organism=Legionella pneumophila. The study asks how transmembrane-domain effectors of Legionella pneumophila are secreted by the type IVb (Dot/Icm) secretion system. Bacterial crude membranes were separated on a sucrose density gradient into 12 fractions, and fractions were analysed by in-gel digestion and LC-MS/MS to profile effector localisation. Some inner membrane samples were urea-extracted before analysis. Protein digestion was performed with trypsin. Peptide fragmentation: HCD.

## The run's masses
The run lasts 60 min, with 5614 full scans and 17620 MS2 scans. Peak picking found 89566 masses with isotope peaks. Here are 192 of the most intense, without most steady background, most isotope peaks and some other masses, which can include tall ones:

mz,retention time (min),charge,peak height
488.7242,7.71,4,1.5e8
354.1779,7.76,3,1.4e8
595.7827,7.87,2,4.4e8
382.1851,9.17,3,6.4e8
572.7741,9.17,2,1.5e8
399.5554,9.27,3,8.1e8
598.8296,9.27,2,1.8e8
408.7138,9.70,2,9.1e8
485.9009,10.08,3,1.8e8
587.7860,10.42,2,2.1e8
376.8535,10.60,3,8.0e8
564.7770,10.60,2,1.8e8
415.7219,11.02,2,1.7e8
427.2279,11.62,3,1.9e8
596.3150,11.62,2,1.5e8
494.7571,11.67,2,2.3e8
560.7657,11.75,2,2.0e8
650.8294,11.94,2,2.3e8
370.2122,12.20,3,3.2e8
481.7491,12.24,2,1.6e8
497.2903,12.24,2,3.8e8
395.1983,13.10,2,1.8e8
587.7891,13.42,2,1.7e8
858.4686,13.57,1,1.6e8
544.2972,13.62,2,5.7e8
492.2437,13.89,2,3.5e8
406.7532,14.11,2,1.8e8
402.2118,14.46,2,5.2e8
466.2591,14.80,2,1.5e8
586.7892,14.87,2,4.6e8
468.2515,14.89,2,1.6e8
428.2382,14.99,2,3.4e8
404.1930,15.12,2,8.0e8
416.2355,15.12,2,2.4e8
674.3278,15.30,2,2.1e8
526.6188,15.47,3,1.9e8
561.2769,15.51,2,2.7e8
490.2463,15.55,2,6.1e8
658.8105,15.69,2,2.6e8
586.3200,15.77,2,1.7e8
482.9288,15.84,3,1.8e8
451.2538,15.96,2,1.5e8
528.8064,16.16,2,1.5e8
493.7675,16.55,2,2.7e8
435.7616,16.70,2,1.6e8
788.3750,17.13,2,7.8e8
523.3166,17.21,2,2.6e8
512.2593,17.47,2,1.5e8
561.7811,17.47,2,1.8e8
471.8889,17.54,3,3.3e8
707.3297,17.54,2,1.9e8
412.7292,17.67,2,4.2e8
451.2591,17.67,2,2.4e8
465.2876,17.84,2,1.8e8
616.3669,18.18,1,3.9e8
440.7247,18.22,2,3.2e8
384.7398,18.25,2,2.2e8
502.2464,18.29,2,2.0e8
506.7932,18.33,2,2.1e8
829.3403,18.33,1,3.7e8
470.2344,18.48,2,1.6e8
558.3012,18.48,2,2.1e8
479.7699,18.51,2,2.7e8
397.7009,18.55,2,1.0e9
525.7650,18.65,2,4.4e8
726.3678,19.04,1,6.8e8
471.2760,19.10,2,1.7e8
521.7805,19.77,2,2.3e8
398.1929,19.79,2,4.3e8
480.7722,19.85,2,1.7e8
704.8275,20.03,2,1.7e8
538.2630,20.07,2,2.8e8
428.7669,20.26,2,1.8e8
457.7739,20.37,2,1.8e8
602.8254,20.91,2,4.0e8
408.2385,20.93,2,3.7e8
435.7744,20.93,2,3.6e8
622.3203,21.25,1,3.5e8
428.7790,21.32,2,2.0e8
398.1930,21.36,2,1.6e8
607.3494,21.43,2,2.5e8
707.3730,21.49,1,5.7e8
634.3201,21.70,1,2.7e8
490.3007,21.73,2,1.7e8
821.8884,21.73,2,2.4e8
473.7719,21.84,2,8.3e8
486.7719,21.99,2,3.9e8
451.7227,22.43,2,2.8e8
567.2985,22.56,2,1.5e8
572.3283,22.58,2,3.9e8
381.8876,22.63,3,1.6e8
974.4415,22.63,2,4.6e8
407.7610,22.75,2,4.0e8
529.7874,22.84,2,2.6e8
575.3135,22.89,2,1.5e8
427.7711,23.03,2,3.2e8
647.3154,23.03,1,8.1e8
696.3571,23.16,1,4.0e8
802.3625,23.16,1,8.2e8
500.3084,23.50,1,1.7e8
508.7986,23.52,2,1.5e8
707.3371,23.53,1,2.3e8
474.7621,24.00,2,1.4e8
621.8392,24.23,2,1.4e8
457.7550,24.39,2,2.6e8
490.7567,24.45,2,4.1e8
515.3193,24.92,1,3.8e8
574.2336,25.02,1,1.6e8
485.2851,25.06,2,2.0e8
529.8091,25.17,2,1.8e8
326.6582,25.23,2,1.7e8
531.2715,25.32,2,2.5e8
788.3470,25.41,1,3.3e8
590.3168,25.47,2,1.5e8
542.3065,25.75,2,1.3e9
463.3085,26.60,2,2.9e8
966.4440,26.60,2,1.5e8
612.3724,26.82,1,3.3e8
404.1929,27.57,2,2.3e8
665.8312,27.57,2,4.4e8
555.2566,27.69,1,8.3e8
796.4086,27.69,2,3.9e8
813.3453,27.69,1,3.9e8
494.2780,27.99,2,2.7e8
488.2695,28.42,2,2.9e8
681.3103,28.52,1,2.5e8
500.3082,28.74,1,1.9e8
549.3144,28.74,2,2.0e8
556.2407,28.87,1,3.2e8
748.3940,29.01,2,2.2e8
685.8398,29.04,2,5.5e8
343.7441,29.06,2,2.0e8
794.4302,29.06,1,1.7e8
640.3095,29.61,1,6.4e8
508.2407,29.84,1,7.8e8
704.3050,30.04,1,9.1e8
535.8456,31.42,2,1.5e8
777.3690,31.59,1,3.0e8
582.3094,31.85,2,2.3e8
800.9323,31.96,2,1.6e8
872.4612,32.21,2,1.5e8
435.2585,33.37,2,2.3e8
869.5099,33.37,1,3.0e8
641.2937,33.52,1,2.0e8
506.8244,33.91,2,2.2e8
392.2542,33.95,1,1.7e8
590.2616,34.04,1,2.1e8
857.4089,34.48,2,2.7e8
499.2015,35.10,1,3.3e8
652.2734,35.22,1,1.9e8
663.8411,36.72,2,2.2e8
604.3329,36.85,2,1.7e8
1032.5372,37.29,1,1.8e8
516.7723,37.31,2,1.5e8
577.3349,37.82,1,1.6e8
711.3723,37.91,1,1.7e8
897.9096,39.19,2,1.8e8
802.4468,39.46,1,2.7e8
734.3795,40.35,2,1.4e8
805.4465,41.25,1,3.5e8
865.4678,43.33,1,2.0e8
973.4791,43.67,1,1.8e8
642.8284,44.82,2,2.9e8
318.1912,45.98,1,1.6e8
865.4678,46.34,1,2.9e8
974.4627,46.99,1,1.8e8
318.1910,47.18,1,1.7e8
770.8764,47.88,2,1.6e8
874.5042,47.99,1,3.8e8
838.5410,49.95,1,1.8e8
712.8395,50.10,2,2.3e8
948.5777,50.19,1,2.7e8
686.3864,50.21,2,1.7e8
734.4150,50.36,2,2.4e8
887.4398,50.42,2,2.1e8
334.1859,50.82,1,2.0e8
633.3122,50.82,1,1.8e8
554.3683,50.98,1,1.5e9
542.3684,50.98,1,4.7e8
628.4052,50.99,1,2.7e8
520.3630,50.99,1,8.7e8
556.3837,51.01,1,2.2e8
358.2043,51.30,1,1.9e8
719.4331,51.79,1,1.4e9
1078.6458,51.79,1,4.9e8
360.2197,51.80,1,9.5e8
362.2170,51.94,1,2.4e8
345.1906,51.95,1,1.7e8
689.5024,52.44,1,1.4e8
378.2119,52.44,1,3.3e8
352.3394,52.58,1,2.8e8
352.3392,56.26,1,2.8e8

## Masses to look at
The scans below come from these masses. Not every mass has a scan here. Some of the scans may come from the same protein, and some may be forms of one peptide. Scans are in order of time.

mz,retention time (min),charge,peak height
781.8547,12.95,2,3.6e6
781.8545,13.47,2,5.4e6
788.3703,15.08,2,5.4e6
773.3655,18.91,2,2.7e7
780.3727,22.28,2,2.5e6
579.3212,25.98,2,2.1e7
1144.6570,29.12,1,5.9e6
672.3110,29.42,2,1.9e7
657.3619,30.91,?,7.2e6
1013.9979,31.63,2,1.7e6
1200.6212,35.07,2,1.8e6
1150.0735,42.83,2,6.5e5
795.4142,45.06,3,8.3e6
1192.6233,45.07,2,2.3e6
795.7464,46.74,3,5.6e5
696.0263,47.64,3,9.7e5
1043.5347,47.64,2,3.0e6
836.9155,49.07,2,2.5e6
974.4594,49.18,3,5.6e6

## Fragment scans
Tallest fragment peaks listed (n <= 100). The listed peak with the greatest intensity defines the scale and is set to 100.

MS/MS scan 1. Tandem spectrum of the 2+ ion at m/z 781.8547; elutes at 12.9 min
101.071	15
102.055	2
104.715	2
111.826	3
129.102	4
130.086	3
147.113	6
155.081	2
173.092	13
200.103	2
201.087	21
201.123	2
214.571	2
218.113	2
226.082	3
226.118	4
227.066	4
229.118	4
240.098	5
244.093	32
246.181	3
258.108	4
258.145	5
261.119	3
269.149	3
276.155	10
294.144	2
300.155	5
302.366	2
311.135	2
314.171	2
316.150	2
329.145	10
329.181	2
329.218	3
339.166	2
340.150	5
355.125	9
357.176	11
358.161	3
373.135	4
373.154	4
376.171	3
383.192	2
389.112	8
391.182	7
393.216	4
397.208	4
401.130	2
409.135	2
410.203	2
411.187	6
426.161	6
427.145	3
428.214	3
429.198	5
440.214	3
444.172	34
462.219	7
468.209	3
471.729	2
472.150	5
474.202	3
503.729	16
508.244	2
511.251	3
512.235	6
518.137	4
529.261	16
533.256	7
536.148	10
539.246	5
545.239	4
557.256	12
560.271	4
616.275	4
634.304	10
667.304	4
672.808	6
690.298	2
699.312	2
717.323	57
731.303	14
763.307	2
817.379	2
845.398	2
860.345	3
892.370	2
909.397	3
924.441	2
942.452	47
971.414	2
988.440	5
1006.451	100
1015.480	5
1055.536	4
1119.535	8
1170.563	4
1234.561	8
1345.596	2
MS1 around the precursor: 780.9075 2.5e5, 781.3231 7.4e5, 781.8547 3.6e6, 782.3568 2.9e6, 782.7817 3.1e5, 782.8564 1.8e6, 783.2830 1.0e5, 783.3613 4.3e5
Fragment annotation:
y1+ +K: 147.113
y2+ +E: 276.155
y3+ +D: 391.182
y4+ +A: 462.219
y5+ +A: 533.256
y6+ +T: 634.304
y8+ +QM[+15.9949]: 909.397
y9+ +P: 1006.451
y9++: 503.729
y10+ +L: 1119.535
y10++: 560.271
y11+ +D: 1234.561
b2+ +AQ[+0.9840]: 201.087
b3+ +Q: 329.145
b4+ +D: 444.172
b5+ +L: 557.256
y1-H2O+: 129.102
y1-NH3+: 130.086
y2-H2O+: 258.145
y8-CH4SO+: 845.398
y8-NH3+: 892.370
y9-CH4SO+: 942.452
y9-H2O+: 988.440
y9-CH4SO++: 471.729
y10-CH4SO+: 1055.536
y11-CH4SO+: 1170.563
y12-NH3+: 1345.596
y12-H2O++: 672.808
b3-H2O+: 311.135
b4-H2O+: 426.161
b4-NH3+: 427.145
b5-H2O+: 539.246
a2+: 173.092
a5+: 529.261
DL-CO internal: 201.123
PQ internal: 226.118
DL internal: 229.118
QD internal: 244.093
Q[+0.9840]Q internal: 258.108
QDL internal: 357.176
Q[+0.9840]QD internal: 373.135
PQM[+15.9949] internal: 373.154
PQM[+15.9949]T internal: 474.202
PQM[+15.9949]TA internal: 545.239
PQM[+15.9949]TAA internal: 616.275
imm Q: 101.071
imm E: 102.055
ID: AQ[+0.9840]QDLPQM[+15.9949]TAADEK
Assignment confidence: confident, 98%
Alternative assignments: none
Protein: Periplasmic chaperone PpiD (JBJ86_07665, A0AAN5PJ34)

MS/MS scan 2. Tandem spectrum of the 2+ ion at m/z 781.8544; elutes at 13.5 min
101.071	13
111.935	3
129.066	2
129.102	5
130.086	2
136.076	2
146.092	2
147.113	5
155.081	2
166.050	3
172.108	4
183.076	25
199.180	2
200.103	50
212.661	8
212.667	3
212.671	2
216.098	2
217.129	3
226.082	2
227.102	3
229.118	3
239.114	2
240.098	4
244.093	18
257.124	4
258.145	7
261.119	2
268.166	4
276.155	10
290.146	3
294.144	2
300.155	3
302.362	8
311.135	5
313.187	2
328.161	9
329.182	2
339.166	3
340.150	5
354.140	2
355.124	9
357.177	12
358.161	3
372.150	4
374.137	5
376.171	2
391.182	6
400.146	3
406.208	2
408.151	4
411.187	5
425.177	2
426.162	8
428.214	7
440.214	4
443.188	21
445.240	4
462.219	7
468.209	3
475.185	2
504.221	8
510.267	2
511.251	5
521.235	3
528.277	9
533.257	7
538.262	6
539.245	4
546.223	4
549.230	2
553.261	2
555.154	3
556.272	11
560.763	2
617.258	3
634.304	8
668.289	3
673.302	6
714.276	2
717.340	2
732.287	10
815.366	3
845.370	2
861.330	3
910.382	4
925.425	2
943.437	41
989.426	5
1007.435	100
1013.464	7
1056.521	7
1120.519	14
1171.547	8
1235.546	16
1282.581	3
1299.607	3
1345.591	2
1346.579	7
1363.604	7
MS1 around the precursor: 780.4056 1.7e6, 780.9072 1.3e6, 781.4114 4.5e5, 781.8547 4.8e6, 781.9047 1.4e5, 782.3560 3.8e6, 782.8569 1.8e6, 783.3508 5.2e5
Same precursor as scan 1. A modification may sit on another residue here, which would move the fragments between the two sites. The peaks in common include scan 1's y1+, y2+, y3+, y4+, y5+ and y6+.
Fragment annotation:
y1+ +K: 147.113
y2+ +E: 276.155
y3+ +D: 391.182
y4+ +A: 462.219
y5+ +A: 533.257
y6+ +T: 634.304
y8+ +Q[+0.9840]M[+15.9949]: 910.382
y9+ +P: 1007.435
y9++: 504.221
y10+ +L: 1120.519
y10++: 560.763
y11+ +D: 1235.546
y12+ +Q: 1363.604
b2+ +AQ: 200.103
b3+ +Q: 328.161
b4+ +D: 443.188
b5+ +L: 556.272
y1-H2O+: 129.102
y1-NH3+: 130.086
y2-H2O+: 258.145
y7-CH4SO+: 717.340
y9-CH4SO+: 943.437
y9-H2O+: 989.426
y10-CH4SO+: 1056.521
y11-CH4SO+: 1171.547
y12-CH4SO+: 1299.607
y12-H2O+: 1345.591
y12-NH3+: 1346.579
y12-H2O++: 673.302
b2-NH3+: 183.076
b3-NH3+: 311.135
b4-H2O+: 425.177
b4-NH3+: 426.162
b5-H2O+: 538.262
b5-NH3+: 539.245
a2+: 172.108
a5+: 528.277
QD-CO internal: 216.098
PQ[+0.9840] internal: 227.102
DL internal: 229.118
QD internal: 244.093
QQ internal: 257.124
QDL internal: 357.177
QQD internal: 372.150
PQ[+0.9840]M[+15.9949] internal: 374.137
PQ[+0.9840]M[+15.9949]T internal: 475.185
PQ[+0.9840]M[+15.9949]TA internal: 546.223
PQ[+0.9840]M[+15.9949]TAA internal: 617.258
imm Q: 101.071
ID: AQQDLPQ[+0.9840]M[+15.9949]TAADEK
Assignment confidence: confident, 99%
Alternative assignments: none
Protein: Periplasmic chaperone PpiD (JBJ86_07665, A0AAN5PJ34)

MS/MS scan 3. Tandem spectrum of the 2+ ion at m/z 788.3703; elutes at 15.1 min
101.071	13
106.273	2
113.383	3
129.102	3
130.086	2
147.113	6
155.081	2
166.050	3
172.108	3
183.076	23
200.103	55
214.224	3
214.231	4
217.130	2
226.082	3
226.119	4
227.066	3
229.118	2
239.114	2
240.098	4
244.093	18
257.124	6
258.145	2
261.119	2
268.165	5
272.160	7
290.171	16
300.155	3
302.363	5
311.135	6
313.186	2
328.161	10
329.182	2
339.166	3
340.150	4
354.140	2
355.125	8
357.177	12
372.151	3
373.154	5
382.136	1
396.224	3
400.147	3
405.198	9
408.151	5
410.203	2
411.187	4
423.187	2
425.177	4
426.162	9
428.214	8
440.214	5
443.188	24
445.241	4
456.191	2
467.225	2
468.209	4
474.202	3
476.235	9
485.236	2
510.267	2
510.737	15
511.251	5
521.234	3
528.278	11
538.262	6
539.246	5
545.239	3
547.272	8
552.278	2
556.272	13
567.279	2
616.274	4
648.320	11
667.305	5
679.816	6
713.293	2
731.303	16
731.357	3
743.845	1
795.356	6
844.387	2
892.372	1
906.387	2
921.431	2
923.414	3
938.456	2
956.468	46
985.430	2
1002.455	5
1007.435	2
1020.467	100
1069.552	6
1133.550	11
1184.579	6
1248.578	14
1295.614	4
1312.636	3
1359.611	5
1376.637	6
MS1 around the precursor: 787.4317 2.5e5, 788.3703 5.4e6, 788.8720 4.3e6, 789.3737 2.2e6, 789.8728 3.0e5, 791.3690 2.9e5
Compared with scan 2, this peptide measures about 13.03 Da heavier. The peaks in common include scan 2's b2+, b3+, b4+, b5+ and y1+. Shifted by that mass, divided by the ion's charge: scan 2's y8+ to 923.414, y9+ to 1020.467, y9++ to 510.737, y10+ to 1133.550, y10++ to 567.279.
Fragment annotation:
y1+ +K: 147.113
y2+ +E[+14.0157]: 290.171
y3+ +D: 405.198
y4+ +A: 476.235
y5+ +A: 547.272
y6+ +T: 648.320
y7+ +M[+15.9949]: 795.356
y8+ +Q: 923.414
y9+ +P: 1020.467
y9++: 510.737
y10+ +L: 1133.550
y10++: 567.279
y11+ +D: 1248.578
y12+ +Q: 1376.637
b2+ +AQ: 200.103
b3+ +Q: 328.161
b4+ +D: 443.188
b5+ +L: 556.272
y1-H2O+: 129.102
y1-NH3+: 130.086
y2-H2O+: 272.160
y7-CH4SO+: 731.357
y8-NH3+: 906.387
y9-CH4SO+: 956.468
y9-H2O+: 1002.455
y10-CH4SO+: 1069.552
y11-CH4SO+: 1184.579
y11-NH3++: 616.274
y12-CH4SO+: 1312.636
y12-NH3+: 1359.611
y12-H2O++: 679.816
y13-H2O++: 743.845
b2-NH3+: 183.076
b3-NH3+: 311.135
b4-H2O+: 425.177
b4-NH3+: 426.162
b5-H2O+: 538.262
b5-NH3+: 539.246
a2+: 172.108
a5+: 528.278
PQ internal: 226.119
DL internal: 229.118
QD internal: 244.093
QQ internal: 257.124
QDL internal: 357.177
QQD internal: 372.151
PQM[+15.9949] internal: 373.154
PQM[+15.9949]T internal: 474.202
QQDL internal: 485.236
PQM[+15.9949]TA internal: 545.239
imm Q: 101.071
ID: AQQDLPQM[+15.9949]TAADE[+14.0157]K
Assignment confidence: probable, 90%
Alternative assignments: none
Protein: Periplasmic chaperone PpiD (JBJ86_07665, A0AAN5PJ34)

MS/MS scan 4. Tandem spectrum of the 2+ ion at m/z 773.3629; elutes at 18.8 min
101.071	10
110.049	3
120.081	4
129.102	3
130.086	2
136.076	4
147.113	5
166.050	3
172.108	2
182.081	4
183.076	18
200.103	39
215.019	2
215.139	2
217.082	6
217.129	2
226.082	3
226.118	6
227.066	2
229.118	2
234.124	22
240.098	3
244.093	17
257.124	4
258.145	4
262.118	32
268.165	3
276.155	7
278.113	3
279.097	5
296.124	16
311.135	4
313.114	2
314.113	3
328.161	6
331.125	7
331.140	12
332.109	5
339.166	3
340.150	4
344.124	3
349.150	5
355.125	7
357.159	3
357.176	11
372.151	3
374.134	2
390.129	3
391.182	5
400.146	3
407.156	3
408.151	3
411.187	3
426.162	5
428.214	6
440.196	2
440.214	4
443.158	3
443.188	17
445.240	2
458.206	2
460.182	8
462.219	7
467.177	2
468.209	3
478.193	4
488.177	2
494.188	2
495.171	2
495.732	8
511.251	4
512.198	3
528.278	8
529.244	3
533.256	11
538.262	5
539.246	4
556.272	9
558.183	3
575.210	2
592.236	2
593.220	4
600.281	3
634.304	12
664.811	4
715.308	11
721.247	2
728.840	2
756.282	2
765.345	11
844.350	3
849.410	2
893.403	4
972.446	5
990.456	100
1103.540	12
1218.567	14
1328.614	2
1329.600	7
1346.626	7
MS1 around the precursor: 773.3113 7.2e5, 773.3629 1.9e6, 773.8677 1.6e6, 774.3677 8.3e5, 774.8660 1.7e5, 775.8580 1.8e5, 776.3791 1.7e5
Compared with scan 2, this peptide measures about 16.98 Da lighter. Shared peaks include scan 2's b4+, b5+, y1+, y2+, y3+, y4+, y5+ and y6+. Shifted by that mass, divided by the ion's charge: that scan's y8+ to 893.403, y9+ to 990.456, y9++ to 495.732, y10+ to 1103.540, y11+ to 1218.567.
Fragment annotation:
y1+ +K: 147.113
y2+ +E: 276.155
y3+ +D: 391.182
y4+ +A: 462.219
y5+ +A: 533.256
y6+ +T: 634.304
y7+ +M: 765.345
y8+ +Q: 893.403
y9+ +P: 990.456
y9++: 495.732
y10+ +L: 1103.540
y11+ +D: 1218.567
y12+ +Q: 1346.626
b2+ +AQ: 200.103
b3+ +Q: 328.161
b4+ +D: 443.188
b5+ +L: 556.272
y1-H2O+: 129.102
y1-NH3+: 130.086
y2-H2O+: 258.145
y9-H2O+: 972.446
y12-H2O+: 1328.614
y12-NH3+: 1329.600
y12-H2O++: 664.811
y13-H2O++: 728.840
b2-NH3+: 183.076
b3-NH3+: 311.135
b4-NH3+: 426.162
b5-H2O+: 538.262
b5-NH3+: 539.246
a2+: 172.108
a5+: 528.278
PQ internal: 226.118
DL internal: 229.118
QD internal: 244.093
QQ internal: 257.124
PQM internal: 357.159
QDL internal: 357.176
QQD internal: 372.151
PQMT internal: 458.206
PQMTA internal: 529.244
PQMTAA internal: 600.281
imm Q: 101.071
ID: AQQDLPQMTAADEK
Assignment confidence: confident, 99%
Alternative assignments: none
Protein: Periplasmic chaperone PpiD (JBJ86_07665, A0AAN5PJ34)

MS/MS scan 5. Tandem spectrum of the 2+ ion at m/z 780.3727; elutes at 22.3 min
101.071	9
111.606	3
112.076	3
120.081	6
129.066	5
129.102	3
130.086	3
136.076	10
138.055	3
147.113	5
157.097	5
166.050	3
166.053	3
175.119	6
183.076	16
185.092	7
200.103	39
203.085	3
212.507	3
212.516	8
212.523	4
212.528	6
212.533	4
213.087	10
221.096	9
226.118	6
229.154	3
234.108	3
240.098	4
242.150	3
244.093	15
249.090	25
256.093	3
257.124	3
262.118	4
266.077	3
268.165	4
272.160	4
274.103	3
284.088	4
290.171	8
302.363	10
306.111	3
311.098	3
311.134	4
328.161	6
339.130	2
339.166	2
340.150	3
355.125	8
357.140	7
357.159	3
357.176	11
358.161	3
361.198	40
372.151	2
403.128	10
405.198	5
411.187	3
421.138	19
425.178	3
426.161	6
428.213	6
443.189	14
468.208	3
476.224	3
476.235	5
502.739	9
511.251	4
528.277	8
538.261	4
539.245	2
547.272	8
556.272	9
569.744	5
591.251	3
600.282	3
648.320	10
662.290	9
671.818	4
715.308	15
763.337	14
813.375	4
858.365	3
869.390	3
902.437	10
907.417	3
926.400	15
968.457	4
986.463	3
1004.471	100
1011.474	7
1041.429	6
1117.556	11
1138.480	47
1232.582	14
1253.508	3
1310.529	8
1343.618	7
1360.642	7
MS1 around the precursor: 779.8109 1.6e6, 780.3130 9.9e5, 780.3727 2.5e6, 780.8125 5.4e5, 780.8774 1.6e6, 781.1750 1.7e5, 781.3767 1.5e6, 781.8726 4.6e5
Against scan 4, this peptide measures about 14.02 Da heavier. The peaks in common include scan 4's b2+, b3+, b4+, b5+ and y1+. Moved by the same mass: that scan's y2+ to 290.171, y3+ to 405.198, y4+ to 476.235, y5+ to 547.272, y6+ to 648.320.
Fragment annotation:
y1+ +K: 147.113
y2+ +E[+14.0157]: 290.171
y3+ +D: 405.198
y4+ +A: 476.235
y5+ +A: 547.272
y6+ +T: 648.320
y8+ +QM: 907.417
y9+ +P: 1004.471
y9++: 502.739
y10+ +L: 1117.556
y11+ +D: 1232.582
y12+ +Q: 1360.642
b2+ +AQ: 200.103
b3+ +Q: 328.161
b4+ +D: 443.189
b5+ +L: 556.272
y1-H2O+: 129.102
y1-NH3+: 130.086
y2-H2O+: 272.160
y9-H2O+: 986.463
y12-NH3+: 1343.618
y12-H2O++: 671.818
b2-NH3+: 183.076
b3-NH3+: 311.134
b4-H2O+: 425.178
b4-NH3+: 426.161
b5-H2O+: 538.261
b5-NH3+: 539.245
a5+: 528.277
PQM internal: 357.159
QDL internal: 357.176
QQD internal: 372.151
PQMTAA internal: 600.282
imm Q: 101.071
ID: AQQDLPQMTAADE[+14.0157]K
Assignment confidence: probable, 90%
Alternative assignments: none
Protein: Periplasmic chaperone PpiD (JBJ86_07665, A0AAN5PJ34)

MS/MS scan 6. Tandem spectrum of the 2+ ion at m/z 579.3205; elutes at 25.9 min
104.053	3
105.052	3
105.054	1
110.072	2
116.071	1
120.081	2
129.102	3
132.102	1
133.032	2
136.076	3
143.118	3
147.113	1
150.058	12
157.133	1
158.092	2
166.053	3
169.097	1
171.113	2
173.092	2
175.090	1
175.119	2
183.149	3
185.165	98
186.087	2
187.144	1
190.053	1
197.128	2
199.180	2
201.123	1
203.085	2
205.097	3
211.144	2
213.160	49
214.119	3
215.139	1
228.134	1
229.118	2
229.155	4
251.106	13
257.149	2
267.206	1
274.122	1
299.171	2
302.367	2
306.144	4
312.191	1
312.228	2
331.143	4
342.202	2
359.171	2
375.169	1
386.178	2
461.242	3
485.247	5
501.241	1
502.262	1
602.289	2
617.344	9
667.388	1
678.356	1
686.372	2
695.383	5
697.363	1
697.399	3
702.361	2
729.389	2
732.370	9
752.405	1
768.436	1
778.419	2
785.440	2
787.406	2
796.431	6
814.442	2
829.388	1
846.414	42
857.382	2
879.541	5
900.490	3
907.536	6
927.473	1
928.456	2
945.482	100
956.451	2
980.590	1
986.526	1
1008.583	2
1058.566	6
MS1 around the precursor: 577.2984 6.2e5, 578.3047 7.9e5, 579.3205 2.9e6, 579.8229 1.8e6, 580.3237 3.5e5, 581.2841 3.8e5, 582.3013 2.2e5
Fragment annotation:
y1+ +M: 150.058
y2+ +T: 251.106
y4+ +PI: 461.242
y5+ +R: 617.344
y6+ +D: 732.370
y7+ +N: 846.414
y8+ +V: 945.482
y9+ +I: 1058.566
b2+ +VI: 213.160
b3+ +V: 312.228
b6+ +NDR: 697.399
b8+ +PI: 907.536
b9+ +T: 1008.583
y7-NH3+: 829.388
y8-H2O+: 927.473
y8-NH3+: 928.456
a2+: 185.165
a8+: 879.541
a9+: 980.590
PI-CO internal: 183.149
IT-CO internal: 187.144
IT-H2O internal: 197.128
PI internal: 211.144
VN internal: 214.119
IT internal: 215.139
PIT internal: 312.191
NDR internal: 386.178
VNDR internal: 485.247
imm M: 104.053
ID: VIVNDRPITM
Assignment confidence: confident, 99%
Alternative assignments: none
Protein: Periplasmic chaperone PpiD (JBJ86_07665, A0AAN5PJ34)

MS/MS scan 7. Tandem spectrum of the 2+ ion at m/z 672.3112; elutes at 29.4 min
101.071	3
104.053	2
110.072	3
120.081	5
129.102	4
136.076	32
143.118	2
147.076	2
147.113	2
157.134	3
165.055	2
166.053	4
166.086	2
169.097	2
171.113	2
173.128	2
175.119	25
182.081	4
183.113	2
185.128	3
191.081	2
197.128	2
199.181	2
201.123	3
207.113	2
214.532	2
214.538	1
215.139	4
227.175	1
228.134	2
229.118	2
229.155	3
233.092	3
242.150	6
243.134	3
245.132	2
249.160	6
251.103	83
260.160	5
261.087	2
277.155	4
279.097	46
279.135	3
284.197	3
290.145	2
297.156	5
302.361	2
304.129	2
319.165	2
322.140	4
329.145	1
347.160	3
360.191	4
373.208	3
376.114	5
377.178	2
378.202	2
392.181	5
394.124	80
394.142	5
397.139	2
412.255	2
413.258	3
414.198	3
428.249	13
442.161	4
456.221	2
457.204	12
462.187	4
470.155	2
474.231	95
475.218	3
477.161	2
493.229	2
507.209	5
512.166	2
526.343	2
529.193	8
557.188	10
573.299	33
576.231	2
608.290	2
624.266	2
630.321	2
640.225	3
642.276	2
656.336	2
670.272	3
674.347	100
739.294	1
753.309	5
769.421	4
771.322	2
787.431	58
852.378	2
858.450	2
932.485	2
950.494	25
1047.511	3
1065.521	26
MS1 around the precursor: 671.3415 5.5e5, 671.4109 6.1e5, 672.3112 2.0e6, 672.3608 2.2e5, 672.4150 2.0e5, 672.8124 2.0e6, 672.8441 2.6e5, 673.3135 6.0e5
Fragment annotation:
y1+ +R: 175.119
y2+ +D: 290.145
y3+ +S: 377.178
y4+ +P: 474.231
y5+ +V: 573.299
y6+ +T: 674.347
y7+ +L: 787.431
y8+ +Y: 950.494
y9+ +D: 1065.521
b2+ +DY: 279.097
b3+ +D: 394.124
b4+ +Y: 557.188
b5+ +L: 670.272
b6+ +T: 771.322
y4-H2O+: 456.221
y4-NH3+: 457.204
y6-H2O+: 656.336
y7-H2O+: 769.421
y8-H2O+: 932.485
y9-H2O+: 1047.511
b2-H2O+: 261.087
b3-H2O+: 376.114
b6-H2O+: 753.309
b7-H2O+: 852.378
a2+: 251.103
a4+: 529.193
a5+: 642.276
TV-CO internal: 173.128
TV-H2O internal: 183.113
VP internal: 197.128
TV internal: 201.123
LT internal: 215.139
YL-CO internal: 249.160
YL internal: 277.155
YLT-H2O internal: 360.191
YLT internal: 378.202
DYL internal: 392.181
YDY internal: 442.161
DYLT internal: 493.229
imm Y: 136.076
ID: DYDYLTVPSDR
Assignment confidence: confident, 99%
Alternative assignments: none
Protein: Periplasmic chaperone PpiD (JBJ86_07665, A0AAN5PJ34)

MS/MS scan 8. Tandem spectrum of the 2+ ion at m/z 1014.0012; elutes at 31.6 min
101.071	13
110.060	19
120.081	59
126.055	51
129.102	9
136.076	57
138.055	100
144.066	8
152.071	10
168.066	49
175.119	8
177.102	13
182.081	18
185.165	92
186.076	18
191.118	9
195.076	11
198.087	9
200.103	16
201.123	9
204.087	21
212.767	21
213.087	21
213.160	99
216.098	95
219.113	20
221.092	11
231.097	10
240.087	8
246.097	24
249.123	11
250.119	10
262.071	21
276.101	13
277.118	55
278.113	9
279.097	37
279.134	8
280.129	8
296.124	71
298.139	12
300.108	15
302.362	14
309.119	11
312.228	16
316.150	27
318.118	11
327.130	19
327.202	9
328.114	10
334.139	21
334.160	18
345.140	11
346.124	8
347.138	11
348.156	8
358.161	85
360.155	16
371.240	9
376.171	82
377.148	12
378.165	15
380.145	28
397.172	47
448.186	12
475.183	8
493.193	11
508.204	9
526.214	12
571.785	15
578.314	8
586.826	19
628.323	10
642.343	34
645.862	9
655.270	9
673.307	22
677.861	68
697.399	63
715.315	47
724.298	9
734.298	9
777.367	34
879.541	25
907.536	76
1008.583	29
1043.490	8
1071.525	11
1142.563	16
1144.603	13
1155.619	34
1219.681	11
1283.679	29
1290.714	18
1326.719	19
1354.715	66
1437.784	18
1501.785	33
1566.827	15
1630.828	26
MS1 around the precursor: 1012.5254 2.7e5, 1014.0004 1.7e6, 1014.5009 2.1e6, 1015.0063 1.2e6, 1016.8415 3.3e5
Compared with scan 6, the neutral mass is about 869.36 Da heavier. The peaks in common include that scan's b2+, b3+, b6+, b8+ and b9+.
Fragment annotation:
y1+ +Y: 182.081
y2+ +N: 296.124
y3+ +T: 397.172
y4+ +E: 526.214
b2+ +VI: 213.160
b3+ +V: 312.228
b6+ +NDR: 697.399
b8+ +PI: 907.536
b9+ +T: 1008.583
b10+ +M[+15.9949]: 1155.619
b10++: 578.314
b11+ +Q: 1283.679
b11++: 642.343
b12+ +A: 1354.715
b12++: 677.861
b13+ +F: 1501.785
b14+ +E: 1630.828
y2-H2O+: 278.113
y2-NH3+: 279.097
y3-NH3+: 380.145
y4-H2O+: 508.204
y5-H2O+: 655.270
b11-CH4SO+: 1219.681
b12-CH4SO+: 1290.714
b13-CH4SO+: 1437.784
b14-CH4SO+: 1566.827
a2+: 185.165
a8+: 879.541
a12+: 1326.719
AF-CO internal: 191.118
TN-H2O internal: 198.087
QA internal: 200.103
ET-H2O internal: 213.087
TN internal: 216.098
AF internal: 219.113
ET internal: 231.097
FE-CO internal: 249.123
M[+15.9949]Q internal: 276.101
FE internal: 277.118
ETN-H2O internal: 327.130
IVN internal: 327.202
ETN internal: 345.140
M[+15.9949]QA internal: 347.138
AFE internal: 348.156
FET-H2O internal: 360.155
TM[+15.9949]Q internal: 377.148
FET internal: 378.165
TM[+15.9949]QA internal: 448.186
imm Q: 101.071
imm F: 120.081
imm Y: 136.076
ID: VIVNDRPITM[+15.9949]QAFETNY
Assignment confidence: confident, 99%
Alternative assignments: none
Protein: Periplasmic chaperone PpiD (JBJ86_07665, A0AAN5PJ34)

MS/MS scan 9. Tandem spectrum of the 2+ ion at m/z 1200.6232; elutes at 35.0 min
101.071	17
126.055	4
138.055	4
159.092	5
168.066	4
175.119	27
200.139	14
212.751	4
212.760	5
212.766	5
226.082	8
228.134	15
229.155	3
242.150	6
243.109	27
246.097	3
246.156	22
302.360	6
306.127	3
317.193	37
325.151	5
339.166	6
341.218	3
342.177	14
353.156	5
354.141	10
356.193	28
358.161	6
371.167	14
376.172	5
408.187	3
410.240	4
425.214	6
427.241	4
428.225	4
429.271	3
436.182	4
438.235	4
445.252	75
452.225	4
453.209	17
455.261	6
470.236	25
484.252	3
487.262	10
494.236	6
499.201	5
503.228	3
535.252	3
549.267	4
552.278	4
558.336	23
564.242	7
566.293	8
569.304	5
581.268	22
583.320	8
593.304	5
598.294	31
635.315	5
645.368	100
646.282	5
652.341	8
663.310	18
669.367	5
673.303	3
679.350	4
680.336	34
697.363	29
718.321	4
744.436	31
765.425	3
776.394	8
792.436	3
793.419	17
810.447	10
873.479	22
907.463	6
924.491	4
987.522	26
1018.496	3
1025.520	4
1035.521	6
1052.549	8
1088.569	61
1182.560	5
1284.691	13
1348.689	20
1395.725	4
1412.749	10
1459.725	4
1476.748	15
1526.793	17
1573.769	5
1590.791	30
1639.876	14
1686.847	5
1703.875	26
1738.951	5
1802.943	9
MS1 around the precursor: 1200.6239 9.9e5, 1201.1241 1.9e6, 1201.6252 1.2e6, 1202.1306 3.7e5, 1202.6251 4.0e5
Fragment annotation:
y1+ +R: 175.119
y2+ +A: 246.156
y3+ +A: 317.193
y4+ +Q: 445.252
y5+ +I: 558.336
y6+ +S: 645.368
y7+ +V: 744.436
y8+ +E: 873.479
y9+ +N: 987.522
y10+ +T: 1088.569
y12+ +M[+15.9949]I: 1348.689
y13+ +Q: 1476.748
y14+ +N: 1590.791
y15+ +L: 1703.875
y16+ +V: 1802.943
b2+ +NL: 228.134
b3+ +Q: 356.193
b4+ +N: 470.236
b5+ +Q: 598.294
b6+ +V: 697.363
b7+ +L: 810.447
b8+ +N: 924.491
b9+ +Q: 1052.549
y4-H2O+: 427.241
y4-NH3+: 428.225
y12-CH4SO+: 1284.691
y13-CH4SO+: 1412.749
y13-NH3+: 1459.725
y14-CH4SO+: 1526.793
y14-NH3+: 1573.769
y15-CH4SO+: 1639.876
y15-NH3+: 1686.847
y16-CH4SO+: 1738.951
b3-NH3+: 339.166
b4-H2O+: 452.225
b4-NH3+: 453.209
b5-NH3+: 581.268
b6-H2O+: 679.350
b6-NH3+: 680.336
b7-H2O+: 792.436
b7-NH3+: 793.419
b8-NH3+: 907.463
b9-NH3+: 1035.521
b10-NH3+: 1182.560
a2+: 200.139
a6+: 669.367
LQ internal: 242.150
QN internal: 243.109
QVL internal: 341.218
NQV internal: 342.177
QNQ internal: 371.167
NQVL internal: 455.261
LQNQ internal: 484.252
LNQM[+15.9949] internal: 503.228
imm Q: 101.071
ID: NLQNQVLNQM[+15.9949]ITNEVSIQAAR
Assignment confidence: confident, 99%
Alternative assignments: none
Protein: Periplasmic chaperone PpiD (JBJ86_07665, A0AAN5PJ34)

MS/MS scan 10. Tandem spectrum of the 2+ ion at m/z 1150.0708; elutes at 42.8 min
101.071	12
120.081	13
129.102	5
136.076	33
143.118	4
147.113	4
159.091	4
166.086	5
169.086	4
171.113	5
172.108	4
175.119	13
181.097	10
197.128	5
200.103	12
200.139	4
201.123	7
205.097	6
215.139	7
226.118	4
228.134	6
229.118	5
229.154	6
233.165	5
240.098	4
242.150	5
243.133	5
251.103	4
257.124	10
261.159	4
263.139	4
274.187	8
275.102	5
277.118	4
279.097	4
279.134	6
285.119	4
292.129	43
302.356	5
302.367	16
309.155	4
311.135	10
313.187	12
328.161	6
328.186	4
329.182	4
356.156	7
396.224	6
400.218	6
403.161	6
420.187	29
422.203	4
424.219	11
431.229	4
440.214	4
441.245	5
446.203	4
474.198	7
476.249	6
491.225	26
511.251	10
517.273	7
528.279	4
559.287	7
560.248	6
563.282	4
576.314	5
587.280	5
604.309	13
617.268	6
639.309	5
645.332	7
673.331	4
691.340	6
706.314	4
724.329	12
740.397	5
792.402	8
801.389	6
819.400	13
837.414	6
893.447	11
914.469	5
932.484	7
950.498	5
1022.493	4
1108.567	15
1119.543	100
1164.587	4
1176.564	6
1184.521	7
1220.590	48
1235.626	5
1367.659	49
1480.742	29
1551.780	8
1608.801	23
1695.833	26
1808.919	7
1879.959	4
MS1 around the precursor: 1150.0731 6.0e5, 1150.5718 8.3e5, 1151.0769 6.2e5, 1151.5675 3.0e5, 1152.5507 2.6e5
Fragment annotation:
y1+ +R: 175.119
y2+ +V: 274.187
y4+ +NE: 517.273
y5+ +Q: 645.332
y6+ +F: 792.402
y7+ +T: 893.447
y8+ +E: 1022.493
y9+ +P: 1119.543
y10+ +T: 1220.590
y11+ +F: 1367.659
y12+ +L: 1480.742
y13+ +A: 1551.780
y14+ +G: 1608.801
y15+ +S: 1695.833
y16+ +L: 1808.919
y17+ +A: 1879.959
b2+ +YQ: 292.129
b3+ +Q: 420.187
b4+ +A: 491.225
b5+ +L: 604.309
b6+ +S: 691.340
b8+ +GA: 819.400
b9+ +L: 932.484
b2-NH3+: 275.102
b3-NH3+: 403.161
b4-NH3+: 474.198
b5-NH3+: 587.280
b6-H2O+: 673.331
b8-H2O+: 801.389
b9-H2O+: 914.469
a5+: 576.314
QA-CO internal: 172.108
QA internal: 200.103
LS internal: 201.123
EV internal: 229.118
LF-CO internal: 233.165
GAL internal: 242.150
QQ internal: 257.124
LF internal: 261.159
QAL internal: 313.187
QQA internal: 328.161
ALSG internal: 329.182
QALS internal: 400.218
QQAL internal: 441.245
imm Q: 101.071
imm F: 120.081
imm Y: 136.076
ID: YQQALSGALFTPETFQNEVR
Assignment confidence: confident, 99%
Alternative assignments: none
Protein: Periplasmic chaperone PpiD (JBJ86_07665, A0AAN5PJ34)

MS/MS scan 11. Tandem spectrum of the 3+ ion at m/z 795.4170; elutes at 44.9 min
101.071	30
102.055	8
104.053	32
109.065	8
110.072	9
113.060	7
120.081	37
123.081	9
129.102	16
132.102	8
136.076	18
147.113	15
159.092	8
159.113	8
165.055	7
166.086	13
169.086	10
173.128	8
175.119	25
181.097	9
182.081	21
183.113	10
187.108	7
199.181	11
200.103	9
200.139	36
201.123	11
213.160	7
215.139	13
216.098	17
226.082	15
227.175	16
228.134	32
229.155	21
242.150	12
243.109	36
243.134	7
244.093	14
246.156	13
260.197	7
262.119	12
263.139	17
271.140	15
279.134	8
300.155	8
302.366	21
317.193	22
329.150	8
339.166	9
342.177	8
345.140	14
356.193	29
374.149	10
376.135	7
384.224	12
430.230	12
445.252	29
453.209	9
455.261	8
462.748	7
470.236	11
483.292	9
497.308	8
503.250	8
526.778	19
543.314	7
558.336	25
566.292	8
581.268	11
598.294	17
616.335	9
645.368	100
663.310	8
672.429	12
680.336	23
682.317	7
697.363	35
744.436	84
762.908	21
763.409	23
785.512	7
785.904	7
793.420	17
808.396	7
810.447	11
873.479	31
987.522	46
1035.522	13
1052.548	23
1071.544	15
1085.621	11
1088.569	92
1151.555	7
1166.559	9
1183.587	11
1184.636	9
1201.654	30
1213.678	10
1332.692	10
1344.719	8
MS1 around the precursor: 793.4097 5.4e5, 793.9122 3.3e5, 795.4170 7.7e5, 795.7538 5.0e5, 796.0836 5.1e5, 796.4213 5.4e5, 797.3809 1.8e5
Relative to scan 9, the neutral mass is about 16.00 Da lighter. The peaks in common include that scan's y3+, y4+, y5+, y6+, y7+, y8+, y9+ and y10+. Shifted by that mass: that scan's y12+ to 1332.692.
Fragment annotation:
y1+ +R: 175.119
y2+ +A: 246.156
y3+ +A: 317.193
y4+ +Q: 445.252
y5+ +I: 558.336
y6+ +S: 645.368
y7+ +V: 744.436
y8+ +E: 873.479
y9+ +N: 987.522
y10+ +T: 1088.569
y11+ +I: 1201.654
y12+ +M: 1332.692
b2+ +NL: 228.134
b3+ +Q: 356.193
b4+ +N: 470.236
b5+ +Q: 598.294
b6+ +V: 697.363
b7+ +L: 810.447
b9+ +NQ: 1052.548
b10+ +M: 1183.587
y10-NH3+: 1071.544
y11-NH3+: 1184.636
b3-NH3+: 339.166
b4-NH3+: 453.209
b5-NH3+: 581.268
b6-NH3+: 680.336
b7-NH3+: 793.420
b9-NH3+: 1035.522
b10-NH3+: 1166.559
a2+: 200.139
VS-CO internal: 159.113
SI-CO internal: 173.128
SI-H2O internal: 183.113
VS internal: 187.108
QA internal: 200.103
SI internal: 201.123
VL internal: 213.160
IT internal: 215.139
TN internal: 216.098
NE-H2O internal: 226.082
LQ internal: 242.150
QN internal: 243.109
NE internal: 244.093
QAA internal: 271.140
NQV internal: 342.177
TNE internal: 345.140
NQM internal: 374.149
IQAA internal: 384.224
NQVL internal: 455.261
imm Q: 101.071
imm E: 102.055
imm M: 104.053
ID: NLQNQVLNQMITNEVSIQAAR
Assignment confidence: confident, 99%
Alternative assignments: none
Protein: Periplasmic chaperone PpiD (JBJ86_07665, A0AAN5PJ34)

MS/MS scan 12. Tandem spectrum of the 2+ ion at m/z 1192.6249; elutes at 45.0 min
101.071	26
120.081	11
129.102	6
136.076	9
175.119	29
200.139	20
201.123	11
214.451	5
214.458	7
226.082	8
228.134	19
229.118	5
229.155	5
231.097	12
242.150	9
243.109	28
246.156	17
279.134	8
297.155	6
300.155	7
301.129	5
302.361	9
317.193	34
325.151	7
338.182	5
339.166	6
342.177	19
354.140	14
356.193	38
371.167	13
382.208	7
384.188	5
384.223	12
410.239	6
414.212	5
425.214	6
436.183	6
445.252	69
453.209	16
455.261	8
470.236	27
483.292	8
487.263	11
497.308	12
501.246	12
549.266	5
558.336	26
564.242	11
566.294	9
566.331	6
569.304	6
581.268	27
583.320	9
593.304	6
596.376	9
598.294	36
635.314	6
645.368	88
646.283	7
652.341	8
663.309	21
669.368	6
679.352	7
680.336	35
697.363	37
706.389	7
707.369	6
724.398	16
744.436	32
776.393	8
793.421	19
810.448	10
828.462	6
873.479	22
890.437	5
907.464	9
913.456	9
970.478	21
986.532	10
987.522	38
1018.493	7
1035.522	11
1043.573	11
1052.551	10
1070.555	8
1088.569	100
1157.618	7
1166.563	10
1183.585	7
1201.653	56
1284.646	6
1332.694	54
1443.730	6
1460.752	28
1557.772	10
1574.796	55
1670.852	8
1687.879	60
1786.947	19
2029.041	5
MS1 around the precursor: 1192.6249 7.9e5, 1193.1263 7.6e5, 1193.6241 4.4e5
The same neutral mass as scan 11, at another charge and at about the same time. The peaks in common include scan 11's y5+, y6+, y7+, y8+, y9+, y10+, y11+ and y12+.
Fragment annotation:
y1+ +R: 175.119
y2+ +A: 246.156
y3+ +A: 317.193
y4+ +Q: 445.252
y5+ +I: 558.336
y6+ +S: 645.368
y7+ +V: 744.436
y8+ +E: 873.479
y9+ +N: 987.522
y10+ +T: 1088.569
y11+ +I: 1201.653
y12+ +M: 1332.694
y13+ +Q: 1460.752
y14+ +N: 1574.796
y15+ +L: 1687.879
y16+ +V: 1786.947
y18+ +NQ: 2029.041
b2+ +NL: 228.134
b3+ +Q: 356.193
b4+ +N: 470.236
b5+ +Q: 598.294
b6+ +V: 697.363
b7+ +L: 810.448
b9+ +NQ: 1052.551
b10+ +M: 1183.585
y10-H2O+: 1070.555
y13-NH3+: 1443.730
y14-NH3+: 1557.772
y15-NH3+: 1670.852
b3-H2O+: 338.182
b3-NH3+: 339.166
b4-NH3+: 453.209
b5-NH3+: 581.268
b6-H2O+: 679.352
b6-NH3+: 680.336
b7-NH3+: 793.421
b8-NH3+: 907.464
b9-NH3+: 1035.522
b10-NH3+: 1166.563
a2+: 200.139
a6+: 669.368
SI internal: 201.123
EV internal: 229.118
LQ internal: 242.150
QN internal: 243.109
NQV internal: 342.177
QNQ internal: 371.167
IQAA internal: 384.223
NQVL internal: 455.261
imm Q: 101.071
ID: NLQNQVLNQMITNEVSIQAAR
Assignment confidence: confident, 99%
Alternative assignments: none
Protein: Periplasmic chaperone PpiD (JBJ86_07665, A0AAN5PJ34)

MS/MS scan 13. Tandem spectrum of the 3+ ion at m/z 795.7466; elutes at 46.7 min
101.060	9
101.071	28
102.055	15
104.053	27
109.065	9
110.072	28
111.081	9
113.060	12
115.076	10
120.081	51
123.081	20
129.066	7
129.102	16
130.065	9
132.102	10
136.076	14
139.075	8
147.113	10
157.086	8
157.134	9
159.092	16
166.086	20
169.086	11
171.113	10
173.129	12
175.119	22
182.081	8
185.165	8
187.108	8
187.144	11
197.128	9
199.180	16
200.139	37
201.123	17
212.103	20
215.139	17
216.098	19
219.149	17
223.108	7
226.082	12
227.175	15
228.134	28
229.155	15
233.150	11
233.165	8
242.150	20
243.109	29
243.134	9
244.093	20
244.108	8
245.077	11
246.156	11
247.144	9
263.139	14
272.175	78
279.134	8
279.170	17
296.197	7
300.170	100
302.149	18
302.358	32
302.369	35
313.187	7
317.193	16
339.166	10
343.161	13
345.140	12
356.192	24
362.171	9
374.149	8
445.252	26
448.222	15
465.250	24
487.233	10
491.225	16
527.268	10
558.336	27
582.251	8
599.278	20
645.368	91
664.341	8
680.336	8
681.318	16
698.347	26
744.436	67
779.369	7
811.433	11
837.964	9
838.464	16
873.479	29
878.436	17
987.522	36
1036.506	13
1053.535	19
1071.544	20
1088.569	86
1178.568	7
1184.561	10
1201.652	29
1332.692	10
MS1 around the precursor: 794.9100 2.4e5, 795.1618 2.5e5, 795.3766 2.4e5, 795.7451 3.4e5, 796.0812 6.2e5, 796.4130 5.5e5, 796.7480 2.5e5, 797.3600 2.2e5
Compared with scan 12, this peptide measures about 0.98 Da heavier. Shared peaks include scan 12's y5+, y6+, y7+, y8+, y9+, y10+, y11+ and y12+. Shifted by that mass: scan 12's b5+ to 599.278, b6+ to 698.347, b7+ to 811.433, b9+ to 1053.535.
Fragment annotation:
y1+ +R: 175.119
y2+ +A: 246.156
y3+ +A: 317.193
y4+ +Q: 445.252
y5+ +I: 558.336
y6+ +S: 645.368
y7+ +V: 744.436
y8+ +E: 873.479
y9+ +N: 987.522
y10+ +T: 1088.569
y11+ +I: 1201.652
y12+ +M: 1332.692
b2+ +NL: 228.134
b3+ +Q: 356.192
b5+ +NQ[+0.9840]: 599.278
b6+ +V: 698.347
b7+ +L: 811.433
b9+ +NQ: 1053.535
y3-NH3+: 300.170
y10-NH3+: 1071.544
b3-NH3+: 339.166
b5-NH3+: 582.251
b6-H2O+: 680.336
b6-NH3+: 681.318
b9-NH3+: 1036.506
a2+: 200.139
SI-CO internal: 173.129
VS internal: 187.108
IT-CO internal: 187.144
IT-H2O internal: 197.128
SI internal: 201.123
IT internal: 215.139
TN internal: 216.098
LQ internal: 242.150
QN internal: 243.109
NQ[+0.9840] internal: 244.093
IQA internal: 313.187
NQ[+0.9840]V internal: 343.161
TNE internal: 345.140
NQM internal: 374.149
LNQM internal: 487.233
imm Q: 101.071
imm E: 102.055
imm M: 104.053
ID: NLQNQ[+0.9840]VLNQMITNEVSIQAAR
Assignment confidence: likely, 65%
Alternative assignments: NLQN[+0.9840]QVLNQMITNEVSIQAAR [unlikely, 30%]
Protein: Periplasmic chaperone PpiD (JBJ86_07665, A0AAN5PJ34)

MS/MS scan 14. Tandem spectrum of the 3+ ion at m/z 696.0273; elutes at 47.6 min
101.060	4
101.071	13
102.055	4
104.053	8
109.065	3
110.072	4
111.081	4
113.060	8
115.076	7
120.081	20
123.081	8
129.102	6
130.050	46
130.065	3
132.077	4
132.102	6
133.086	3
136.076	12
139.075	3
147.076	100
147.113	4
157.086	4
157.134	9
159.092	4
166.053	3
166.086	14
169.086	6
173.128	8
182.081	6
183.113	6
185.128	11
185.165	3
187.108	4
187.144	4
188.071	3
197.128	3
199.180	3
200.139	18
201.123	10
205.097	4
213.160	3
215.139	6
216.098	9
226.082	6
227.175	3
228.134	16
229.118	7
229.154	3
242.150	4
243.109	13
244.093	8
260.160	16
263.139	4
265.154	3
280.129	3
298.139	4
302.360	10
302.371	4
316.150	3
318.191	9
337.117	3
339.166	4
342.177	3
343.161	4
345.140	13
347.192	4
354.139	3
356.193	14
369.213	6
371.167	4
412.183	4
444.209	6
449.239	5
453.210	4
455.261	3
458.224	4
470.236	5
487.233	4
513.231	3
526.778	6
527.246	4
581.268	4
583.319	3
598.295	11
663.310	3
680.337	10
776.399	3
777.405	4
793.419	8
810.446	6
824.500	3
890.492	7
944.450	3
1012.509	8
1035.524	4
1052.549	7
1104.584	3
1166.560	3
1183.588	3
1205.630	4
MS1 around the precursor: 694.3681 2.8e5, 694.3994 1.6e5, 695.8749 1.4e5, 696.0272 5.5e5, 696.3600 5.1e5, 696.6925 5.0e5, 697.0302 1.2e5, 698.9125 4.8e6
Against scan 11, the neutral mass is about 298.17 Da lighter. The peaks in common include that scan's b2+, b3+, b4+, b5+, b7+, b9+ and b10+. Moved by the same mass: scan 11's y5+ to 260.160 (y2+ here), y6+ to 347.192 (y3+ here).
Fragment annotation:
y1+ +Q: 147.076
y2+ +I: 260.160
y3+ +S: 347.192
b2+ +NL: 228.134
b3+ +Q: 356.193
b4+ +N: 470.236
b5+ +Q: 598.295
b7+ +VL: 810.446
b9+ +NQ: 1052.549
b10+ +M: 1183.588
y1-NH3+: 130.050
y2-H2O+: 242.150
b3-NH3+: 339.166
b4-NH3+: 453.210
b5-NH3+: 581.268
b6-NH3+: 680.337
b7-NH3+: 793.419
b9-NH3+: 1035.524
b10-NH3+: 1166.560
a2+: 200.139
SI-CO internal: 173.128
SI-H2O internal: 183.113
VL-CO internal: 185.165
VS internal: 187.108
IT-CO internal: 187.144
IT-H2O internal: 197.128
SI internal: 201.123
VL internal: 213.160
IT internal: 215.139
TN internal: 216.098
NE-H2O internal: 226.082
EV internal: 229.118
QN internal: 243.109
NE internal: 244.093
EVS-H2O internal: 298.139
EVS internal: 316.150
NQV internal: 342.177
NEV internal: 343.161
TNE internal: 345.140
QNQ internal: 371.167
TNEV internal: 444.209
NQVL internal: 455.261
ITNE internal: 458.224
LNQM internal: 487.233
imm Q: 101.071
imm E: 102.055
imm M: 104.053
ID: NLQNQVLNQMITNEVSIQ
Assignment confidence: confident, 99%
Alternative assignments: none
Protein: Periplasmic chaperone PpiD (JBJ86_07665, A0AAN5PJ34)

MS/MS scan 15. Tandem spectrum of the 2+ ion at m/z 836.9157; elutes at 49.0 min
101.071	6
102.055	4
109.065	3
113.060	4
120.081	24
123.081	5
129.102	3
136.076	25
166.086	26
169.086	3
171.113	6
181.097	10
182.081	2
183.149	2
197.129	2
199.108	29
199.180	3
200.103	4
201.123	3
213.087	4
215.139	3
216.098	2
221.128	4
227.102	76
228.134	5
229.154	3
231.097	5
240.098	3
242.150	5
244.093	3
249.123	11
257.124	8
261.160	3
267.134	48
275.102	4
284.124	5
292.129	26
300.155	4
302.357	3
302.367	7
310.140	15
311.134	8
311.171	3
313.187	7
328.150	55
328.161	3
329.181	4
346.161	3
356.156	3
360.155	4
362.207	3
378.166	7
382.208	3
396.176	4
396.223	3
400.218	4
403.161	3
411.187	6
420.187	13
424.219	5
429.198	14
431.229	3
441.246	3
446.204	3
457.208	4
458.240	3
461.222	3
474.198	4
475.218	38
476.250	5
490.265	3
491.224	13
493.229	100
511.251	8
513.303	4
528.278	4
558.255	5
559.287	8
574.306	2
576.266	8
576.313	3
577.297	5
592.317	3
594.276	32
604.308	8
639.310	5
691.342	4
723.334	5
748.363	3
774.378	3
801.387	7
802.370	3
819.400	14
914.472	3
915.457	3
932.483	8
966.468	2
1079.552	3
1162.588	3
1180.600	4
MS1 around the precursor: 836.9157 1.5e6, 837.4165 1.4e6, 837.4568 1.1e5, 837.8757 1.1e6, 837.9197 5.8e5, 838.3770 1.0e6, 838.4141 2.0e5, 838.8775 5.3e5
Against scan 10, this peptide measures about 626.31 Da lighter. The peaks in common include scan 10's b2+, b3+, b4+, b5+, b6+, b8+ and b9+. Moved by the same mass: scan 10's y6+ to 166.086 (y1+ here), y7+ to 267.134 (y2+ here), y8+ to 396.176 (y3+ here), y9+ to 493.229 (y4+ here), y10+ to 594.276 (y5+ here).
Fragment annotation:
y1+ +F: 166.086
y2+ +T: 267.134
y3+ +E: 396.176
y4+ +P: 493.229
y5+ +T: 594.276
b2+ +YQ: 292.129
b3+ +Q: 420.187
b4+ +A: 491.224
b5+ +L: 604.308
b6+ +S: 691.342
b7+ +G: 748.363
b8+ +A: 819.400
b9+ +L: 932.483
b10+ +F: 1079.552
b11+ +T: 1180.600
y2-H2O+: 249.123
y3-H2O+: 378.166
y4-H2O+: 475.218
y5-H2O+: 576.266
y6-H2O+: 723.334
b2-NH3+: 275.102
b3-NH3+: 403.161
b4-NH3+: 474.198
b8-H2O+: 801.387
b8-NH3+: 802.370
b9-H2O+: 914.472
b9-NH3+: 915.457
b11-H2O+: 1162.588
a5+: 576.313
TP-CO internal: 171.113
TP-H2O internal: 181.097
TP internal: 199.108
QA internal: 200.103
LS internal: 201.123
ET-H2O internal: 213.087
SGA internal: 216.098
PE internal: 227.102
ET internal: 231.097
GAL internal: 242.150
QQ internal: 257.124
LF internal: 261.160
TPE-H2O internal: 310.140
QAL internal: 313.187
TPE internal: 328.150
QQA internal: 328.161
ALSG internal: 329.181
LFT internal: 362.207
QALS internal: 400.218
TPET internal: 429.198
QQAL internal: 441.246
imm Q: 101.071
imm E: 102.055
imm F: 120.081
imm Y: 136.076
ID: YQQALSGALFTPETF
Assignment confidence: confident, 99%
Alternative assignments: none
Protein: Periplasmic chaperone PpiD (JBJ86_07665, A0AAN5PJ34)

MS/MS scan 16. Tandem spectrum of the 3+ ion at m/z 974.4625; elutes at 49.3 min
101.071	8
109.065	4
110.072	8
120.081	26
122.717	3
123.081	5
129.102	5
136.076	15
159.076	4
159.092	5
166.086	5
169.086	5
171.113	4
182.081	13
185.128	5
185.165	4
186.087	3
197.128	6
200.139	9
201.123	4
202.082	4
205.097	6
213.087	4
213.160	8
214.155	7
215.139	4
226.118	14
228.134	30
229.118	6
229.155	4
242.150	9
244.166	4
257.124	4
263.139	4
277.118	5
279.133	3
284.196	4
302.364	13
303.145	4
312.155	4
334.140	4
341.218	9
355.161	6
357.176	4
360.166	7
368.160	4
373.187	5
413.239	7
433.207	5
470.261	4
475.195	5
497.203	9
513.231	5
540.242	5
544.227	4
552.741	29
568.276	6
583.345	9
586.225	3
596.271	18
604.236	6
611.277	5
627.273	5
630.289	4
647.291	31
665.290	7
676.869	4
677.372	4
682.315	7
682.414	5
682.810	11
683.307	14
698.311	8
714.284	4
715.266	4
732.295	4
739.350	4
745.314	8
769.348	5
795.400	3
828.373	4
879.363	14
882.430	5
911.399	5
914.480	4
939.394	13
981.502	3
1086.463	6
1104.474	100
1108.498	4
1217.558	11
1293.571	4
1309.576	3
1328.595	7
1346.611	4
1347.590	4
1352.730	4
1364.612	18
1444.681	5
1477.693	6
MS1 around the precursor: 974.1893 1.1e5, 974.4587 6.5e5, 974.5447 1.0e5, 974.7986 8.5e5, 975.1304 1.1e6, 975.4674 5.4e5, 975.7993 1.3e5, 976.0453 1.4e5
Fragment annotation:
y1+ +F: 166.086
y2+ +H: 303.145
y3+ +G: 360.166
y4+ +D: 475.195
y5+ +E: 604.236
y6+ +Q: 732.295
y7+ +F: 879.363
y9+ +PQ: 1104.474
y9++: 552.741
y10+ +I: 1217.558
y12+ +VQ: 1444.681
b3+ +YGF: 368.160
b4+ +E: 497.203
b5+ +V: 596.271
b6+ +S: 683.307
b10+: 1108.498
b12+ +NA: 1293.571
b13+ +A: 1364.612
b14+ +I: 1477.693
y5-H2O+: 586.225
y6-H2O+: 714.284
y6-NH3+: 715.266
y9-H2O+: 1086.463
y9-NH3++: 544.227
y11-NH3+: 1328.595
b6-H2O+: 665.290
b13-H2O+: 1346.611
b13-NH3+: 1347.590
a5+: 568.276
AI internal: 185.128
IV-CO internal: 185.165
AN internal: 186.087
VQ-CO internal: 200.139
EV-CO internal: 201.123
GF internal: 205.097
IV internal: 213.160
QI-CO internal: 214.155
PQ internal: 226.118
VQ internal: 228.134
EV internal: 229.118
QI internal: 242.150
ANA internal: 257.124
FE internal: 277.118
AIV internal: 284.196
GFE internal: 334.140
IVQ internal: 341.218
PEQ internal: 355.161
PQF internal: 373.187
GFEV internal: 433.207
PEQAN internal: 540.242
PEQANA internal: 611.277
PQFQE internal: 630.289
PQFQED internal: 745.314
imm Q: 101.071
imm H: 110.072
imm F: 120.081
imm Y: 136.076
ID: YGFEVSPEQANAAIVQIPQFQEDGHF
Assignment confidence: confident, 99%
Alternative assignments: none
Protein: Periplasmic chaperone PpiD (JBJ86_07665, A0AAN5PJ34)

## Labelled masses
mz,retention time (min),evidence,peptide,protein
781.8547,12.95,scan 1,AQ[+0.9840]QDLPQM[+15.9949]TAADEK,Periplasmic chaperone PpiD (A0AAN5PJ34)
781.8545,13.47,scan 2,AQQDLPQ[+0.9840]M[+15.9949]TAADEK,Periplasmic chaperone PpiD (A0AAN5PJ34)
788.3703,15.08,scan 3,AQQDLPQM[+15.9949]TAADE[+14.0157]K,Periplasmic chaperone PpiD (A0AAN5PJ34)
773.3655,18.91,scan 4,AQQDLPQMTAADEK,Periplasmic chaperone PpiD (A0AAN5PJ34)
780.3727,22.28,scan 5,AQQDLPQMTAADE[+14.0157]K,Periplasmic chaperone PpiD (A0AAN5PJ34)
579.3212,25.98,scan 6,VIVNDRPITM,Periplasmic chaperone PpiD (A0AAN5PJ34)
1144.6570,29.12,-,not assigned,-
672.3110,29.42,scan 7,DYDYLTVPSDR,Periplasmic chaperone PpiD (A0AAN5PJ34)
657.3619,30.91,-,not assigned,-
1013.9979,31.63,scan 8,VIVNDRPITM[+15.9949]QAFETNY,Periplasmic chaperone PpiD (A0AAN5PJ34)
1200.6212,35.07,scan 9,NLQNQVLNQM[+15.9949]ITNEVSIQAAR,Periplasmic chaperone PpiD (A0AAN5PJ34)
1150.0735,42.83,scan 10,YQQALSGALFTPETFQNEVR,Periplasmic chaperone PpiD (A0AAN5PJ34)
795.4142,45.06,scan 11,NLQNQVLNQMITNEVSIQAAR,Periplasmic chaperone PpiD (A0AAN5PJ34)
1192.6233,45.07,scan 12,NLQNQVLNQMITNEVSIQAAR,Periplasmic chaperone PpiD (A0AAN5PJ34)
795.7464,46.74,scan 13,NLQNQ[+0.9840]VLNQMITNEVSIQAAR (site uncertain),Periplasmic chaperone PpiD (A0AAN5PJ34)
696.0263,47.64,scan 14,NLQNQVLNQMITNEVSIQ,Periplasmic chaperone PpiD (A0AAN5PJ34)
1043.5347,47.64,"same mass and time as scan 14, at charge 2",NLQNQVLNQMITNEVSIQ,Periplasmic chaperone PpiD (A0AAN5PJ34)
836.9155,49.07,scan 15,YQQALSGALFTPETF,Periplasmic chaperone PpiD (A0AAN5PJ34)
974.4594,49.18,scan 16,YGFEVSPEQANAAIVQIPQFQEDGHF,Periplasmic chaperone PpiD (A0AAN5PJ34)

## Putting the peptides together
- Scans 1, 2, 3, 4, 5, 6, 7, 8, 9, 10, 11, 12, 13, 14, 15 and 16: 9 peptides of Periplasmic chaperone PpiD (JBJ86_07665, A0AAN5PJ34). These scans cover residues 44-60, 65-99, 101-126, 131-150 and 185-195 of its 624 residues.